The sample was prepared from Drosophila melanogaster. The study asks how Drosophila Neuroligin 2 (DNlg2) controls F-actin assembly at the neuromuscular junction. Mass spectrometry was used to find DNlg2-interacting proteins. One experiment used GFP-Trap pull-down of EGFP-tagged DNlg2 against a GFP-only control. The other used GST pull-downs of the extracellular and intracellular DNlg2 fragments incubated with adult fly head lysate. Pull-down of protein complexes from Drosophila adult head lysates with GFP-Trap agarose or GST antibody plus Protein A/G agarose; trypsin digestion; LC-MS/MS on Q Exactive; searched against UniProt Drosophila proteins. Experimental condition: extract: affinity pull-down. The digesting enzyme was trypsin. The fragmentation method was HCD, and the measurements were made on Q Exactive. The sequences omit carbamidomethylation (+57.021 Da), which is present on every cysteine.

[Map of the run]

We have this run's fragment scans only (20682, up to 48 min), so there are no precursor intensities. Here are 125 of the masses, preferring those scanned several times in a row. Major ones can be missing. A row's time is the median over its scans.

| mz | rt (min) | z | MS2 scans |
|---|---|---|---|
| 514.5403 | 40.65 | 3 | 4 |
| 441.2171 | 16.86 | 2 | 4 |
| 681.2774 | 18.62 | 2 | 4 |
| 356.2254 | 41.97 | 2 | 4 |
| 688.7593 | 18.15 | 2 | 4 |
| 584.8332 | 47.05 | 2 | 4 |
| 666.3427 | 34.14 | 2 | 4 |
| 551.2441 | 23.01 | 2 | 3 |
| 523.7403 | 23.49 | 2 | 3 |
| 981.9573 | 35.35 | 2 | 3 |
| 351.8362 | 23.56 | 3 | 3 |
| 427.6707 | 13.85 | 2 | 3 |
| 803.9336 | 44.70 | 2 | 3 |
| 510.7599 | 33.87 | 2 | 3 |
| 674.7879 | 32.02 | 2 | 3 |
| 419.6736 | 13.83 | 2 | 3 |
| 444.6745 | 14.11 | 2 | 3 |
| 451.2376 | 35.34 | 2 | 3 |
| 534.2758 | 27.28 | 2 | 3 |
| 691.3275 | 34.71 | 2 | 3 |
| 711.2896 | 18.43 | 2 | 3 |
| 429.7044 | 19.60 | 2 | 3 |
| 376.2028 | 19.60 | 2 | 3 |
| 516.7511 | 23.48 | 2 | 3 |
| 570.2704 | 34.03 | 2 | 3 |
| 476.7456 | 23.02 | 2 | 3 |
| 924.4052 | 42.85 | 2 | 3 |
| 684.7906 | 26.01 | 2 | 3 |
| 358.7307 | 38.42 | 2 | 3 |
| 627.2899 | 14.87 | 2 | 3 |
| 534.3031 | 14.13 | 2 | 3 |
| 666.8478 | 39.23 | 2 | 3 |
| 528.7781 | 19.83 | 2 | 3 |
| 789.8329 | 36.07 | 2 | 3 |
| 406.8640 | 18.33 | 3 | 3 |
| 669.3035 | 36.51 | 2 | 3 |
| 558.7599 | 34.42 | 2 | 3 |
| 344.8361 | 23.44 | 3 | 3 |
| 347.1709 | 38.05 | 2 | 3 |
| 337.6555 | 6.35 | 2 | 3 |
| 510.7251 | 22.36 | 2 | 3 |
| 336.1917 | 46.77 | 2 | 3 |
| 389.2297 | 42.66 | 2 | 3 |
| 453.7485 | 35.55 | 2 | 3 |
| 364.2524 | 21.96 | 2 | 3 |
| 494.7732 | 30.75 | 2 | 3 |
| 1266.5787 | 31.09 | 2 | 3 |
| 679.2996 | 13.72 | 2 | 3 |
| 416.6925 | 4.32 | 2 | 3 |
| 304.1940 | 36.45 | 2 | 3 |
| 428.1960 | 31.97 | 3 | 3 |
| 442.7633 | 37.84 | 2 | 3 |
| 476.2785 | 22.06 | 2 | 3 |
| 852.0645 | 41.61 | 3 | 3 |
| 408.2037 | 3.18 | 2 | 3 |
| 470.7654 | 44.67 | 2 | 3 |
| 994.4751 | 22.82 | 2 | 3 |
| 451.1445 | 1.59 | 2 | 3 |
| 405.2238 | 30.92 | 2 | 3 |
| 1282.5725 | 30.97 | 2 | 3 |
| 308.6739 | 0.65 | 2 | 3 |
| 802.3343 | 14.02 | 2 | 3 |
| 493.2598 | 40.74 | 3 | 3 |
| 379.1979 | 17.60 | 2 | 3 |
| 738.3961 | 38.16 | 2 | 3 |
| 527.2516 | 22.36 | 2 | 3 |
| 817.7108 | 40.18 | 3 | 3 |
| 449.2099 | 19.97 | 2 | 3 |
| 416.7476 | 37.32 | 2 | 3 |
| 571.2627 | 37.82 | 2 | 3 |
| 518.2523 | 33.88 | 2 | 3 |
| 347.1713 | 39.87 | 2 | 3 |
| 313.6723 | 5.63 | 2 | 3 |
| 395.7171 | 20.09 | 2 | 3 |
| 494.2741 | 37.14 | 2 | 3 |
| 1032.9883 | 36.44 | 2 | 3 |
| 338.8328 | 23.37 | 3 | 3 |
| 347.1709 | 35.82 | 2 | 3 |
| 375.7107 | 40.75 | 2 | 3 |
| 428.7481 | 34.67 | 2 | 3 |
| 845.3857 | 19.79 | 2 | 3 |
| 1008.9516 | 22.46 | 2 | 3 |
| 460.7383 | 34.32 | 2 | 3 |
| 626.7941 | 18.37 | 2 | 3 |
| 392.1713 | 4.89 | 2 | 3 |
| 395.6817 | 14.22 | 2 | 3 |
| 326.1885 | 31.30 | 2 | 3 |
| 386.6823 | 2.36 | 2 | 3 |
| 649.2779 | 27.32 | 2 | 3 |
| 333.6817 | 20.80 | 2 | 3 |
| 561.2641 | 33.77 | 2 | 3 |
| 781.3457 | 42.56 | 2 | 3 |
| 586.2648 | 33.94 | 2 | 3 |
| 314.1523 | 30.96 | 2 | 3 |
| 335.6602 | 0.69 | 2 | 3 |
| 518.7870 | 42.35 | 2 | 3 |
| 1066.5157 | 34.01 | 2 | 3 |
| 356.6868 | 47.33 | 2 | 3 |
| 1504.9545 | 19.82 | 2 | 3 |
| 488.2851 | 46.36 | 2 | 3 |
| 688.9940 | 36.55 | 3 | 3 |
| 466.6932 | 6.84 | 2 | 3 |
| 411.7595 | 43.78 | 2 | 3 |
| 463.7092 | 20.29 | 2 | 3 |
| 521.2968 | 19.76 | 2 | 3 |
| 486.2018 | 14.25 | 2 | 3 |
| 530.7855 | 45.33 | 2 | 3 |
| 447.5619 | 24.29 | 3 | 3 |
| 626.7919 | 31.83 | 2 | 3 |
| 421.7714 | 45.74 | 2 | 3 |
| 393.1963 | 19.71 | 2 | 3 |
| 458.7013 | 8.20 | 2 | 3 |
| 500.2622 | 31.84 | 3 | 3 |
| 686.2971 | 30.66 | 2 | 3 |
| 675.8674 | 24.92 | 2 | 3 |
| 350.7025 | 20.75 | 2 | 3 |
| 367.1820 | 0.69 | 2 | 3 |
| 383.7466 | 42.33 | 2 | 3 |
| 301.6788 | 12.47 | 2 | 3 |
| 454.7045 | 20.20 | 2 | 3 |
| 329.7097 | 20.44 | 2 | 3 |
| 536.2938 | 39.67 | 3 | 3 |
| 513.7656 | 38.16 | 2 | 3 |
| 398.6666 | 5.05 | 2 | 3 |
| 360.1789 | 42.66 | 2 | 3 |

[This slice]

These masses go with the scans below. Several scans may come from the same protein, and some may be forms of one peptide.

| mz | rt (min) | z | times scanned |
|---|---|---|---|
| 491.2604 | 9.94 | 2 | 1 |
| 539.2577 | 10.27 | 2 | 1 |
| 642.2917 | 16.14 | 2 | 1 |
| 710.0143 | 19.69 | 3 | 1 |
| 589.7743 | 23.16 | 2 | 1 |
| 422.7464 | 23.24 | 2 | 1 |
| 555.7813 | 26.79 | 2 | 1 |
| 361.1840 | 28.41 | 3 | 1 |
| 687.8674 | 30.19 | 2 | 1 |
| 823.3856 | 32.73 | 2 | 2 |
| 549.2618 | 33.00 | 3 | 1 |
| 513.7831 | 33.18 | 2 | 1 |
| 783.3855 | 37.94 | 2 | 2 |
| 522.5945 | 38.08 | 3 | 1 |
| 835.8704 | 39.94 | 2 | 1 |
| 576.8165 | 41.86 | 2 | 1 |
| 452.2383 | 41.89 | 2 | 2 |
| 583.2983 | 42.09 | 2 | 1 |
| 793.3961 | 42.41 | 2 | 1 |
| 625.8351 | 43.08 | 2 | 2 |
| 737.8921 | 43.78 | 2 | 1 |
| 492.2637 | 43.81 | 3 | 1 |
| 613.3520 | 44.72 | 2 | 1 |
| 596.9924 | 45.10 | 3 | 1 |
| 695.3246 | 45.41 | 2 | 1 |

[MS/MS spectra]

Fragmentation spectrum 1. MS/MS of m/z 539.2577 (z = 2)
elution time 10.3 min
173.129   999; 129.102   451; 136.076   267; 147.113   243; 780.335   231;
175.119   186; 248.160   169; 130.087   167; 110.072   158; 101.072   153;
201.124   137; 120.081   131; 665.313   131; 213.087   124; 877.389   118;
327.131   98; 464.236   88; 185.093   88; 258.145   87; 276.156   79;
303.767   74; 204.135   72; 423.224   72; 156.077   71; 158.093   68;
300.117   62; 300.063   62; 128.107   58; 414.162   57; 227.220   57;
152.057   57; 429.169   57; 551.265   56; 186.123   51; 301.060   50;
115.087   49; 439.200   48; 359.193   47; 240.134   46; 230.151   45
Peptide: TVPDNSSETK - near certain, 99%
Source protein: GH07821p (mRpS22, Q9VAY9)
Peak assignments: y1-H2O 129.102; y1-NH3 130.087; y1 147.113; a2 173.129; int(PD-CO) 185.093; b2 201.124; int(PD) 213.087; y2-H2O 230.151; y2 248.160; int(PDN) 327.131; y3-H2O 359.193; int(PDNS) 414.162; y8++ 439.200; y4 464.236; y5 551.265; y6 665.313; y7 780.335; y8 877.389

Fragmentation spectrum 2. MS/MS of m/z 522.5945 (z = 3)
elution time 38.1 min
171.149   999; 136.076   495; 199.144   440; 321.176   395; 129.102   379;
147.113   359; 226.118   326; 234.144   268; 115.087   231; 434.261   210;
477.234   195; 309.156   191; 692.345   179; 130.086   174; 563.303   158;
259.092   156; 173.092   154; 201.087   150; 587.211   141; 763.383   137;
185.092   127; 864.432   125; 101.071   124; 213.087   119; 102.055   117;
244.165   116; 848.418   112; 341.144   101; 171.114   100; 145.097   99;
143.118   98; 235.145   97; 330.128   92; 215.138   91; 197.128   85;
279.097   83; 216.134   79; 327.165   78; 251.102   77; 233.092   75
Peptide: VVYDPQTAEELSSK - near certain, 99%
Source protein: Succinate--CoA ligase [ADP-forming] subunit beta, mitochondrial (ScsbetaA, Q95U38)
Peak assignments: immonium Q 101.071; immonium E 102.055; y1-H2O 129.102; y1-NH3 130.086; immonium Y 136.076; int(TA-CO) 145.097; y1 147.113; a2 171.149; int(TA) 173.092; int(DP-CO) 185.092; b2 199.144; int(AE) 201.087; int(DP) 213.087; y2-H2O 216.134; int(PQ) 226.118; y2 234.144; int(YD-CO) 251.102; int(EE) 259.092; int(YD) 279.097; int(PQT-H2O) 309.156; y3 321.176; int(PQT) 327.165; int(AEE) 330.128; int(DPQ) 341.144; y4 434.261; b4 477.234; y5 563.303; y6 692.345; y7 763.383; y8 864.432

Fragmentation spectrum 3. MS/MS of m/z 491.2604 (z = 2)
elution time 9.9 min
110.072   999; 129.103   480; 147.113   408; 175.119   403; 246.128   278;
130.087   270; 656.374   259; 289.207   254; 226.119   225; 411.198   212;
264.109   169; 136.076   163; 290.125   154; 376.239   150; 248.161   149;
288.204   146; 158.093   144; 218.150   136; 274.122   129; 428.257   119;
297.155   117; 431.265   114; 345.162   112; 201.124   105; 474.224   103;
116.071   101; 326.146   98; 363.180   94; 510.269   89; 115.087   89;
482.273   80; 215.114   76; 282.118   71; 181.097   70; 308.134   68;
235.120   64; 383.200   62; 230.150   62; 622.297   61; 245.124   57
Peptide: STHPQANVK - near certain, 98%
Source protein: Phosphotransferase (Hex-C, Q7JYW9)
Peak assignments: immonium H 110.072; y1-H2O 129.103; y1-NH3 130.087; y1 147.113; int(PQA) 297.155; b3-H2O 308.134; b3 326.146; int(HPQ) 363.180; int(PQAN) 411.198; y4 431.265; int(PQANV) 510.269; b6 622.297; y6 656.374

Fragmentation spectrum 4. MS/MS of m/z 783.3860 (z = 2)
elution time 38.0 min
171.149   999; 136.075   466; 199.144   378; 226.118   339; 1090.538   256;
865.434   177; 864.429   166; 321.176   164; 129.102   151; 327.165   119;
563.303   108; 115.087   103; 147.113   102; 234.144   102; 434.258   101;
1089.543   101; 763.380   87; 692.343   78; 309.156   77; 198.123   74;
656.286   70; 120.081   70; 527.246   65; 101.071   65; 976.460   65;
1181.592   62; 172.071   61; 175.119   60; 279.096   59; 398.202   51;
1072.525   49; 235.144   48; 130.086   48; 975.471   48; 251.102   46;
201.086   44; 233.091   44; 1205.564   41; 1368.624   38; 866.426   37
Same neutral mass as scan 2, in a different charge state and at about the same time. Shared peaks include that scan's y1, y2, y3, y4, y5, y6, y7 and y8.
Peptide: VVYDPQTAEELSSK - near certain, 99%
Source protein: Succinate--CoA ligase [ADP-forming] subunit beta, mitochondrial (ScsbetaA, Q95U38)
Peak assignments: immonium Q 101.071; y1-H2O 129.102; y1-NH3 130.086; immonium Y 136.075; y1 147.113; a2 171.149; int(PQ-CO) 198.123; b2 199.144; int(AE) 201.086; int(PQ) 226.118; y2 234.144; int(YD-CO) 251.102; int(YD) 279.096; int(PQT-H2O) 309.156; y3 321.176; int(PQT) 327.165; int(PQTA) 398.202; y4 434.258; int(PQTAE) 527.246; y5 563.303; int(PQTAEE) 656.286; y6 692.343; y7 763.380; y8 864.429; y8 M+1 865.434; y10 1089.543

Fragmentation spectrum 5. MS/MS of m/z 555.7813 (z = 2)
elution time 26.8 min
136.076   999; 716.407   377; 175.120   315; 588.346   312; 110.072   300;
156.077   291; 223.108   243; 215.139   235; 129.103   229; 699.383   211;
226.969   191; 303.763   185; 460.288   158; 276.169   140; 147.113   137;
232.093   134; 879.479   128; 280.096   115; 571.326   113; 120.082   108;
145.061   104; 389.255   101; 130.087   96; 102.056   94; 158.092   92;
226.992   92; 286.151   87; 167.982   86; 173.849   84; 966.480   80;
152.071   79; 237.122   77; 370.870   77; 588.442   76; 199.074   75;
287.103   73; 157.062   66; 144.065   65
Peptide: SGSYQQALTR - near certain, 99%
Source protein: Serpin, putative (Spn43Ab, Q9U5W8)
Peak assignments: immonium Y 136.076; b2 145.061; y1-NH3 158.092; y1 175.120; int(LT) 215.139; b3 232.093; y2 276.169; y3 389.255; y4 460.288; y5-NH3 571.326; y5 588.346; y6-NH3 699.383; y6 716.407; y7 879.479

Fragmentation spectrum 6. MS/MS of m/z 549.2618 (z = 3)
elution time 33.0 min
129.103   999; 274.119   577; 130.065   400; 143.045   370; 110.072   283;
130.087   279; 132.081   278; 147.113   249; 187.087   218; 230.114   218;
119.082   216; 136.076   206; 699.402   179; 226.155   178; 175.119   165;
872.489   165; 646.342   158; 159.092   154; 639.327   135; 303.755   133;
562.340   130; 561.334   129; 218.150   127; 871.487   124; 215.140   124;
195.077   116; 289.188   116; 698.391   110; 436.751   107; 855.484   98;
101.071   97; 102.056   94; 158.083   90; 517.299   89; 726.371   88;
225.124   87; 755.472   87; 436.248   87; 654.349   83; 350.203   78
Peptide: DWTQEDPKEVEAAK - very likely, 90%
Source protein: Succinate--CoA ligase [ADP-forming] subunit beta, mitochondrial (ScsbetaA, Q95U38)
Peak assignments: immonium Q 101.071; immonium E 102.056; y1-H2O 129.103; y1-NH3 130.087; y1 147.113; immonium W 159.092; y2 218.150; a2 274.119; y3 289.188; y8++ 436.248; y5 517.299; y6 646.342; int(PKEVEA) 654.349; y8 871.487

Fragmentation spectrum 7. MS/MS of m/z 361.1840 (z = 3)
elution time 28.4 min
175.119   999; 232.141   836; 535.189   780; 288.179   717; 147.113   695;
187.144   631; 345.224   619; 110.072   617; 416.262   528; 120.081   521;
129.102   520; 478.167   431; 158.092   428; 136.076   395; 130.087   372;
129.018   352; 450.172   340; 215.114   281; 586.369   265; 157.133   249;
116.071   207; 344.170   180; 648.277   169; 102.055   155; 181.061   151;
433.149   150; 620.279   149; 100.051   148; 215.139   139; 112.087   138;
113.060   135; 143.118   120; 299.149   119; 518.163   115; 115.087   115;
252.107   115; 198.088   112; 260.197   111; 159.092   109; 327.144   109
Peptide: EDNHGLALGR - near certain, 99%
Source protein: Delta-1-pyrroline-5-carboxylate synthase (P5CS, Q9VNW6)
Peak assignments: a1 102.055; immonium H 110.072; immonium R-NH3 112.087; y1-NH3 158.092; y1 175.119; y2-NH3 215.114; y2 232.141; int(NH) 252.107; y3 345.224; y4 416.262; b4-H2O 478.167; b5-H2O 535.189; y6 586.369; b6-H2O 648.277

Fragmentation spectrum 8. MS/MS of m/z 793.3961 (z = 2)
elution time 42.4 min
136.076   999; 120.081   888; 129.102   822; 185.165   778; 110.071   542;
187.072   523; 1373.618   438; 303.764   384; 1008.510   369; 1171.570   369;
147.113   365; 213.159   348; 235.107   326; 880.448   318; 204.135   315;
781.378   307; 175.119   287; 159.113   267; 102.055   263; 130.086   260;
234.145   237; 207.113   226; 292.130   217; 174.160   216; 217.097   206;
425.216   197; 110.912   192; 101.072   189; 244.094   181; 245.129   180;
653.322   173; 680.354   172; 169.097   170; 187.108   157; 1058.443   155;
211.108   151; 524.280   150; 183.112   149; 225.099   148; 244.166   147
Peptide: VLSDYQVQEVYSR - near certain, 99%
Source protein: Phosphotransferase (Hex-C, Q7JYW9)
Peak assignments: immonium Q 101.072; immonium E 102.055; immonium Y 136.076; y1 175.119; a2 185.165; b2 213.159; y3 425.216; y4 524.280; y5 653.322; y6 781.378; y7 880.448; y8 1008.510; y9 1171.570; y11 1373.618

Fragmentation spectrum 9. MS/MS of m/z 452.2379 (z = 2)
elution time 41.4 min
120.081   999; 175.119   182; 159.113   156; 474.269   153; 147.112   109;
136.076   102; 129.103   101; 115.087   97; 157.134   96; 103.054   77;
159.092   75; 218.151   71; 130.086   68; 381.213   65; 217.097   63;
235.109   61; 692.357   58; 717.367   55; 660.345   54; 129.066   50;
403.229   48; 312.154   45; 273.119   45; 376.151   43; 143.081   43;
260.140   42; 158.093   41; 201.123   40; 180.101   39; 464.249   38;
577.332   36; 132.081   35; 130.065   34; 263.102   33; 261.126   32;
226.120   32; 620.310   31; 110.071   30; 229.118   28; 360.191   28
Peptide: AATWALDR - near certain, 99%
Source protein: Delta-1-pyrroline-5-carboxylate synthase (P5CS, Q9VNW6)
Peak assignments: a2 115.087; b2 143.081; y1-NH3 158.093; immonium W 159.092; y1 175.119; b3-H2O 226.120; y2-NH3 273.119; y3 403.229; y4 474.269; y5 660.345

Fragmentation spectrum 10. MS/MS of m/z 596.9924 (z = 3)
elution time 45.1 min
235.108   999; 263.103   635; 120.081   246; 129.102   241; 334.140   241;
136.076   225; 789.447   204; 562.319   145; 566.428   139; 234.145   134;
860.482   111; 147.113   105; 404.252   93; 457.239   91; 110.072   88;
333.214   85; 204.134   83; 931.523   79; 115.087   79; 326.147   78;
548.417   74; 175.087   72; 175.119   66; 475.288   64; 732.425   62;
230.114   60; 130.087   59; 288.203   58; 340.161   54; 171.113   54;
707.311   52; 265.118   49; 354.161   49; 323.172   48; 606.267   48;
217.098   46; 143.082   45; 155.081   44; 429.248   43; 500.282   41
Peptide: TPENQHLAPGSVIAAVGK - toss-up, 60%
Source protein: asparagine--tRNA ligase (AsnRS-m, Q7JZR5), if the peptide is right
Peak assignments: immonium H 110.072; y1-H2O 129.102; y1-NH3 130.087; y1 147.113; a2 171.113; y2 204.134; b6++ 354.161; b6 707.311
Apparently also in the isolation window: DFAAGGISAAVSK, charge 2, m/z 597.31; its peaks: y2 234.145; b2 263.103; y3 333.214; b3 334.140; y4 404.252; y5 475.288; y6 562.319; y8 732.425; y9 789.447; y10 860.482; y11 931.523

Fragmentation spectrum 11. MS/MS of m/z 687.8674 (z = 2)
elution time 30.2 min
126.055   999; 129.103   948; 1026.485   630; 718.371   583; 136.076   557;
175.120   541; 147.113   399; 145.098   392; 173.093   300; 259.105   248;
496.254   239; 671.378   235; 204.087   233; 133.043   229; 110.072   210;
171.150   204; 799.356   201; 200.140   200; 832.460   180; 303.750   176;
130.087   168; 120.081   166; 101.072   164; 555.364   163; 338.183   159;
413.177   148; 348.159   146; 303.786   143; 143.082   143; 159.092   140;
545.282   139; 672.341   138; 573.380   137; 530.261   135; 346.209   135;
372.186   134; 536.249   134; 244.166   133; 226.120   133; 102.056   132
Peptide: none found

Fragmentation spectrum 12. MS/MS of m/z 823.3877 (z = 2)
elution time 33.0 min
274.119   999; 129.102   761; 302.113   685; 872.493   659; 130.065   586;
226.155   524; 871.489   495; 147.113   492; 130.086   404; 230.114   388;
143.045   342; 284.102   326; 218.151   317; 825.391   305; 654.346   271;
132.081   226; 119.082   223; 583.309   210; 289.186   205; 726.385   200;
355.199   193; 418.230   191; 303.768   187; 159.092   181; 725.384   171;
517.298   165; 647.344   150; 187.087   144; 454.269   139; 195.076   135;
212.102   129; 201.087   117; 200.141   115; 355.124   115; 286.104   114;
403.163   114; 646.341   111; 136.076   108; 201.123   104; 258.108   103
Same neutral mass as scan 6, at another charge and at about the same time. Recurring here: scan 6's y1, y2, y3, y5, y6 and y8.
Peptide: DWTQEDPKEVEAAK - near certain, 99%
Source protein: Succinate--CoA ligase [ADP-forming] subunit beta, mitochondrial (ScsbetaA, Q95U38)
Peak assignments: y1-H2O 129.102; y1-NH3 130.086; y1 147.113; immonium W 159.092; y2-H2O 200.141; int(EA) 201.087; y2-NH3 201.123; int(TQ-H2O) 212.102; y2 218.151; int(PK) 226.155; int(TQ) 230.114; int(QE) 258.108; a2 274.119; b2-H2O 284.102; y3 289.186; b2 302.113; int(PKE) 355.199; b3 403.163; y4 418.230; int(PKEV) 454.269; y5 517.298; int(PKEVE) 583.309; y6 646.341; int(PKEVEA) 654.346; y8 871.489

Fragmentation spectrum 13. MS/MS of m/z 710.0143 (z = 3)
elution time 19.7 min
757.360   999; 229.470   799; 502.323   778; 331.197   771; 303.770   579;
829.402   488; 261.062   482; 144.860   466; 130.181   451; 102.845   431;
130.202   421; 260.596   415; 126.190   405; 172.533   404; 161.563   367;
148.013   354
Peptide: RAQAQSDAPTQSEVAEGAPSK - toss-up, 60%
Source protein: Ryanodine receptor (RyR, Q24498), if the peptide is right
Peak assignments: y3 331.197; b7 757.360

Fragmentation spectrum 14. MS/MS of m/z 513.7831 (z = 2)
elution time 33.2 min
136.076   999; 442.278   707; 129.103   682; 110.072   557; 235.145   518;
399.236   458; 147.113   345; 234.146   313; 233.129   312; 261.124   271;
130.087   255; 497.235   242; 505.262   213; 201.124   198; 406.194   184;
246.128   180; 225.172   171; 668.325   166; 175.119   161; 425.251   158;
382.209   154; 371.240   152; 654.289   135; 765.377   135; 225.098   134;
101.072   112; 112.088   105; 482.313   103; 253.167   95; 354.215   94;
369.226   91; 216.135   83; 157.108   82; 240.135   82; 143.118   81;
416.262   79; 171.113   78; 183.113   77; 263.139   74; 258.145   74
Peptide: HSSQVDLLK - very likely, 90%
Source protein: Ryanodine receptor (RyR, Q24498)
Peak assignments: immonium Q 101.072; immonium H 110.072; y1-H2O 129.103; y1-NH3 130.087; y1 147.113; b2 225.098; b5-H2O++ 261.124; precursor-NH3++ 505.262; b6 654.289

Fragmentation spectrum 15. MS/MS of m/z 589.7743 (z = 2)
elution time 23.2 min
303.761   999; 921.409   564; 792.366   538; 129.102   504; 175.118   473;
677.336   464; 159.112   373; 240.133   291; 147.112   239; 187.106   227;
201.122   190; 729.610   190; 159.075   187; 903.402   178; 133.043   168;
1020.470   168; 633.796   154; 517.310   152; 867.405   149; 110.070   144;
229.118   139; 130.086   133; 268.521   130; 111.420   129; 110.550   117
Peptide: ASVEDCQTLR - near certain, 99%
Source protein: Phosphotransferase (Hex-C, Q7JYW9)
Peak assignments: immonium C(cam) 133.043; b2 159.075; int(SV-CO) 159.112; y1 175.118; int(SV) 187.106; int(VE-CO) 201.122; int(VE) 229.118; b3-H2O 240.133; y4 517.310; y5 677.336; y6 792.366; y7-H2O 903.402; y7 921.409; y8 1020.470

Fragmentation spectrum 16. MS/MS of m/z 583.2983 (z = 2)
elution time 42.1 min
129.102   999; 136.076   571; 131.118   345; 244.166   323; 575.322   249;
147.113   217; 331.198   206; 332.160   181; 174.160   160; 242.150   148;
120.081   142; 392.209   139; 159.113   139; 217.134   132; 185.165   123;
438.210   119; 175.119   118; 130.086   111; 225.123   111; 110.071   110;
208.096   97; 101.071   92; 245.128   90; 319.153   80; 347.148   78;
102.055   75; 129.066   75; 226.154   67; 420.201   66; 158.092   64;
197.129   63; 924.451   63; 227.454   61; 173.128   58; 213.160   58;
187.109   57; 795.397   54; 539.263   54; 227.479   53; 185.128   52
Peptide: LQEGYPFSPK - near certain, 99%
Source protein: asparagine--tRNA ligase (AsnRS-m, Q7JZR5)
Peak assignments: immonium Q 101.071; immonium E 102.055; immonium F 120.081; y1-H2O 129.102; y1-NH3 130.086; immonium Y 136.076; y1 147.113; b2-NH3 225.123; y2-H2O 226.154; b2 242.150; y2 244.166; y3 331.198; int(PFS) 332.160; y5 575.322; y7 795.397; y8 924.451

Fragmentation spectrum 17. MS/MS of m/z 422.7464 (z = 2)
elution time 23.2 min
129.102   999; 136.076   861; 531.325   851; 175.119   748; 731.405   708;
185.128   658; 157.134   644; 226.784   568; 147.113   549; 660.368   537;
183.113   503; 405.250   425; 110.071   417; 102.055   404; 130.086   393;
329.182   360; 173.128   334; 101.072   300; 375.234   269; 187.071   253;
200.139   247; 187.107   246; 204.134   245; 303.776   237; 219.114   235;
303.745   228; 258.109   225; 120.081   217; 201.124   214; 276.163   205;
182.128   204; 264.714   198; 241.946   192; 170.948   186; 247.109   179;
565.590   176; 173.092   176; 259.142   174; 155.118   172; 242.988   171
Peptide: IAEGVVTR - near certain, 98%
Source protein: LD24696p (Ar4, Q7JVH6)
Peak assignments: immonium E 102.055; a2 157.134; y1 175.119; b2 185.128; int(AEG) 258.109; y2-NH3 259.142; y2 276.163; y3 375.234; y5 531.325; y6 660.368; y7 731.405

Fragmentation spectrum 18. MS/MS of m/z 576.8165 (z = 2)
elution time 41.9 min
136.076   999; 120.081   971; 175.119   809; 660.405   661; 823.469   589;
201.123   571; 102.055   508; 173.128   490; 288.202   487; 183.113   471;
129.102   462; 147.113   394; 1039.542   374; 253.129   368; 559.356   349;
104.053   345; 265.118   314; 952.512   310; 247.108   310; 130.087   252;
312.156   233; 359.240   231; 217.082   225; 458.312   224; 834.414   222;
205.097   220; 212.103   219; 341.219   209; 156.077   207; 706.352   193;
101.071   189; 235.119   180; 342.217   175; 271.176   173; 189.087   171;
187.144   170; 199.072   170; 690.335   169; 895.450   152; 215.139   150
Peptide: LSEYTTVALR - near certain, 99%
Source protein: Ryanodine receptor (RyR, Q24498)
Peak assignments: immonium E 102.055; immonium Y 136.076; a2 173.128; y1 175.119; b2-H2O 183.113; int(SE-CO) 189.087; int(SE-H2O) 199.072; b2 201.123; int(SE) 217.082; int(YT-H2O) 247.108; int(YT) 265.118; y2-NH3 271.176; y2 288.202; b3-H2O 312.156; y3-NH3 342.217; y3 359.240; y4 458.312; y5 559.356; y6 660.405; y7 823.469; y8 952.512; y9 1039.542

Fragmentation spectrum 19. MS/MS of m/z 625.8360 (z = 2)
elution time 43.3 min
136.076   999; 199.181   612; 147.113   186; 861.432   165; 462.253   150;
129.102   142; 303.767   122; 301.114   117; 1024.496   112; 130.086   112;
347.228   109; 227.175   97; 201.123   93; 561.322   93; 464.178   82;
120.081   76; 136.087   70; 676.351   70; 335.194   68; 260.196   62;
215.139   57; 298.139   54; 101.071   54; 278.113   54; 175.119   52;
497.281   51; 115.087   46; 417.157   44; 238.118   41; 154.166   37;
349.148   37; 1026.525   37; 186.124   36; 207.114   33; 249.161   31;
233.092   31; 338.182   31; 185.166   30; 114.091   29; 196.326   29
Peptide: LIYGQDVDSLK - near certain, 99%
Source protein: Ryanodine receptor (RyR, Q24498)
Peak assignments: immonium Q 101.071; y1-H2O 129.102; y1-NH3 130.086; immonium Y 136.076; y1 147.113; a2 199.181; int(SL) 201.123; b2 227.175; y2 260.196; int(GQD) 301.114; y3 347.228; int(YGQ) 349.148; y4 462.253; int(YGQD) 464.178; y5 561.322; y6 676.351; y8 861.432; y9 1024.496

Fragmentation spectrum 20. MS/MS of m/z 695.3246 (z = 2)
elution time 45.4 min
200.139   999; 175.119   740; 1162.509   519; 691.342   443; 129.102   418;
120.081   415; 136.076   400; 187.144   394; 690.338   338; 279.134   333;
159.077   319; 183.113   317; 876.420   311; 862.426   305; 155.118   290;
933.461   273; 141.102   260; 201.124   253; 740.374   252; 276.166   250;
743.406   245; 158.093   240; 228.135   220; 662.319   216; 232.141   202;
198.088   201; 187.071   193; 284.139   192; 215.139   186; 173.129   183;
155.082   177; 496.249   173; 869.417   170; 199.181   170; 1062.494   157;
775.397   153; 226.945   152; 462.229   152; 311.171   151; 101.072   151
Peptide: NIGNDNAPWMTR selected as M+1 - toss-up, 45% / NIGN(deam)DNAPWMTR - long shot, 5%
Source protein: Ryanodine receptor (RyR, Q24498), if the peptide is right
Peak assignments (top candidate): y1-NH3 158.093; y1 175.119; a2 200.139; b2 228.135; y2 276.166; y5 690.338; y5 M+1 691.342

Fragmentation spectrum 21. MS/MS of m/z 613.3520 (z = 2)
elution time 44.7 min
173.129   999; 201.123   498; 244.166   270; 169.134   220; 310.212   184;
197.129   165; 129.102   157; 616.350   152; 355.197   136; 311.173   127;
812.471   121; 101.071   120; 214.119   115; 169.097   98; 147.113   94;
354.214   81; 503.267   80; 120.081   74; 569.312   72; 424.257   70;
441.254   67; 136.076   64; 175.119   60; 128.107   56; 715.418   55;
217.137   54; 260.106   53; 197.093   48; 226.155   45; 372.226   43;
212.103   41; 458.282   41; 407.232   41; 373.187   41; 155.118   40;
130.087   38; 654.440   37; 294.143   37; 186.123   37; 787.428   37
Peptide: TVVNPVLMQPK - toss-up, 55% / SIVNPVLMQPK - toss-up, 45%
Source protein: Probable cytochrome P450 12a4, mitochondrial (Cyp12a4, Q9VE00), if the peptide is right
Peak assignments (top candidate): immonium Q 101.071; y1-H2O 129.102; y1-NH3 130.087; y1 147.113; int(PV-CO) 169.134; a2 173.129; int(VN-CO) 186.123; int(PV) 197.129; b2 201.123; int(NP) 212.103; int(VN) 214.119; y2-H2O 226.155; y2 244.166; int(MQ) 260.106; int(PVL) 310.212; int(VNP) 311.173; y3-H2O 354.214; y3-NH3 355.197; y3 372.226; int(NPVL) 424.257; int(PVLM) 441.254; y4 503.267; int(PVLMQ) 569.312; y5 616.350; y6 715.418; y7 812.471

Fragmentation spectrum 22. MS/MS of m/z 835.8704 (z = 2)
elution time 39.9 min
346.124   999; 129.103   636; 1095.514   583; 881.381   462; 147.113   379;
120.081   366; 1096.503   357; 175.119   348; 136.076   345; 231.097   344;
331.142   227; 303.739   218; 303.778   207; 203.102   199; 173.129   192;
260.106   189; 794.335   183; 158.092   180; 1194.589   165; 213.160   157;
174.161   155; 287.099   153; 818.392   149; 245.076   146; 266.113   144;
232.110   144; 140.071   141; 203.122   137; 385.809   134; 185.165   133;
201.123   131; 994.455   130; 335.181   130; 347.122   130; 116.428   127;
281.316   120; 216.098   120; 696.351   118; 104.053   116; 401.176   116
Peptide: TEDMVTLSCTATGER - near certain, 99%
Source protein: Ryanodine receptor (RyR, Q24498)
Peak assignments: immonium M 104.053; y1-NH3 158.092; y1 175.119; a2 203.102; b2 231.097; b3 346.124; y7 794.335; y8 881.381; y9 994.455; y10 1095.514; y11 1194.589

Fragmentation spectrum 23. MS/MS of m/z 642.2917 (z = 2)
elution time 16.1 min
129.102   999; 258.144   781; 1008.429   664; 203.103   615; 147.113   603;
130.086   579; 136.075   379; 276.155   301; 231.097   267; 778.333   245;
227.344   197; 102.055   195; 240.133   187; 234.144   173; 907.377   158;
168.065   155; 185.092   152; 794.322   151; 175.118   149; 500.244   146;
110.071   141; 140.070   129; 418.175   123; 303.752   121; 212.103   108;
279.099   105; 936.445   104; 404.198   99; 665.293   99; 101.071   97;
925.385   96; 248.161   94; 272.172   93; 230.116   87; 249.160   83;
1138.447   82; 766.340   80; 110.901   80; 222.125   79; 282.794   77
Peptide: TEYDREVDEK - very likely, 95%
Source protein: Phosphotransferase (Hex-C, Q7JYW9)
Peak assignments: immonium E 102.055; y1-H2O 129.102; y1-NH3 130.086; immonium Y 136.075; y1 147.113; a2 203.103; b2 231.097; y2-H2O 258.144; y2 276.155; int(YD) 279.099; int(DREV) 500.244; b5 665.293; a6 766.340; b6 794.322; b8 1008.429

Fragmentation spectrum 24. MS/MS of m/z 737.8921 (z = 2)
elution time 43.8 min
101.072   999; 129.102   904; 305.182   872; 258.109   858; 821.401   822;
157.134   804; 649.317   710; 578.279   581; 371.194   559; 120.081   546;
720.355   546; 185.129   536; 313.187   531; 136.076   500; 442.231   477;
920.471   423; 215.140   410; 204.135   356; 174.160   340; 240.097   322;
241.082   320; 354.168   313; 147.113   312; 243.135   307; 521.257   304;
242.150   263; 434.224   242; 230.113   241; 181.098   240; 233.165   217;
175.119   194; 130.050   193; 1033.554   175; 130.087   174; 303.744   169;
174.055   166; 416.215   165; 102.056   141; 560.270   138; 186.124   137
Peptide: ALQELVTAAGSETGK - near certain, 99%
Source protein: Ryanodine receptor (RyR, Q24498)
Peak assignments: immonium Q 101.072; immonium E 102.056; y1-H2O 129.102; y1-NH3 130.087; y1 147.113; a2 157.134; b2 185.129; y2-H2O 186.124; y2 204.135; int(EL-CO) 215.140; int(QE-CO) 230.113; int(QE-H2O) 240.097; int(LQ) 242.150; int(EL) 243.135; int(QE) 258.109; y3 305.182; b3 313.187; int(LQE) 371.194; y4-H2O 416.215; y4 434.224; b4 442.231; y5 521.257; y6-H2O 560.270; y6 578.279; y7 649.317; y8 720.355; y9 821.401; y10 920.471; y11 1033.554

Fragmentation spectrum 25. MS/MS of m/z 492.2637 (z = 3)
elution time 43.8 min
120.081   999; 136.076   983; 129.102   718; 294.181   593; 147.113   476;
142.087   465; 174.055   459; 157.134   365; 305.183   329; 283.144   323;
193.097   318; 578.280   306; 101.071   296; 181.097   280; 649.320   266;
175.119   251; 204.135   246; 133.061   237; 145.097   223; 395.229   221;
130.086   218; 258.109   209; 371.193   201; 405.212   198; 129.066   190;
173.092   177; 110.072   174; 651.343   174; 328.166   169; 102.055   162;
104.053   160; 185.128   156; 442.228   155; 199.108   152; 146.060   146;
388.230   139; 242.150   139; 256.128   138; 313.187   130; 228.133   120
The same neutral mass as scan 24, in a different charge state and at about the same time. Shared peaks include scan 24's b2, b3, b4, y1, y2, y3, y6 and y7.
Peptide: ALQELVTAAGSETGK - near certain, 99%
Source protein: Ryanodine receptor (RyR, Q24498)
Peak assignments: immonium Q 101.071; immonium E 102.055; y1-H2O 129.102; y1-NH3 130.086; y1 147.113; a2 157.134; b2 185.128; y2 204.135; y3 305.183; b3 313.187; int(LQE) 371.193; b4 442.228; y6 578.280; y7 649.320

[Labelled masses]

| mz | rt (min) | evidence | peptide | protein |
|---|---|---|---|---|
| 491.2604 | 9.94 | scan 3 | STHPQANVK | Hex-C |
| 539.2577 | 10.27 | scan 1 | TVPDNSSETK | mRpS22 |
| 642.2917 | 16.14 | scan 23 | TEYDREVDEK | Hex-C |
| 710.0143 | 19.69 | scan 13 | RAQAQSDAPTQSEVAEGAPSK (uncertain) | RyR, if the peptide is right |
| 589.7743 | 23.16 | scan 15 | ASVEDCQTLR | Hex-C |
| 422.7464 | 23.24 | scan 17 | IAEGVVTR | Ar4 |
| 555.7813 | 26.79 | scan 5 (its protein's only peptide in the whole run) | SGSYQQALTR | Spn43Ab (rests on one peptide) |
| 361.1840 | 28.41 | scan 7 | EDNHGLALGR | P5CS |
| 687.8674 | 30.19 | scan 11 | unknown | - |
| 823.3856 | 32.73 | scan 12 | DWTQEDPKEVEAAK | ScsbetaA |
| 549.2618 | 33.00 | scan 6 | DWTQEDPKEVEAAK | ScsbetaA |
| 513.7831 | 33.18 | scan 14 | HSSQVDLLK | RyR |
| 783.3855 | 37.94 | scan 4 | VVYDPQTAEELSSK | ScsbetaA |
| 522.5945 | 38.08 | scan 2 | VVYDPQTAEELSSK | ScsbetaA |
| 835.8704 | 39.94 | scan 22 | TEDMVTLSCTATGER | RyR |
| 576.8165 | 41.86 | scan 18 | LSEYTTVALR | RyR |
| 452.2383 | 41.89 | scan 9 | AATWALDR | P5CS |
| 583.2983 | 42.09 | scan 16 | LQEGYPFSPK | AsnRS-m |
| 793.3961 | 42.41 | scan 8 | VLSDYQVQEVYSR | Hex-C |
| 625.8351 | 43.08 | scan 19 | LIYGQDVDSLK | RyR |
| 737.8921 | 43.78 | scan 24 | ALQELVTAAGSETGK | RyR |
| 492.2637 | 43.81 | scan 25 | ALQELVTAAGSETGK | RyR |
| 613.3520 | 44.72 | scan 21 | TVVNPVLMQPK (uncertain) | Cyp12a4, if the peptide is right |
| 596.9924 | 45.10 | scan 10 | TPENQHLAPGSVIAAVGK (uncertain) | AsnRS-m, if the peptide is right |
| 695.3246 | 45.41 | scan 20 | NIGNDNAPWMTR selected as M+1 (only a guess) | RyR, if the peptide is right |

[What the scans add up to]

- Scans 2, 4, 6 and 12: 2 peptides of Succinate--CoA ligase [ADP-forming] subunit beta, mitochondrial (ScsbetaA, Q95U38). These scans cover residues 106-119 and 279-292 of its 503 residues.
- Scans 3, 8, 15 and 23: 4 peptides of Phosphotransferase (Hex-C, Q7JYW9). These scans cover residues 14-26, 38-46, 261-270 and 358-367 of its 454 residues.
- Scans 7 and 9: 2 peptides of Delta-1-pyrroline-5-carboxylate synthase (P5CS, Q9VNW6). These scans cover residues 71-80 and 301-308 of its 776 residues.
- Scans 14, 18, 19, 22, 24 and 25: 5 peptides of Ryanodine receptor (RyR, Q24498). These scans cover residues 18-32, 74-88, 1210-1220, 2727-2736 and 4136-4144 of its 5127 residues. Scans 13 and 20 may belong here too.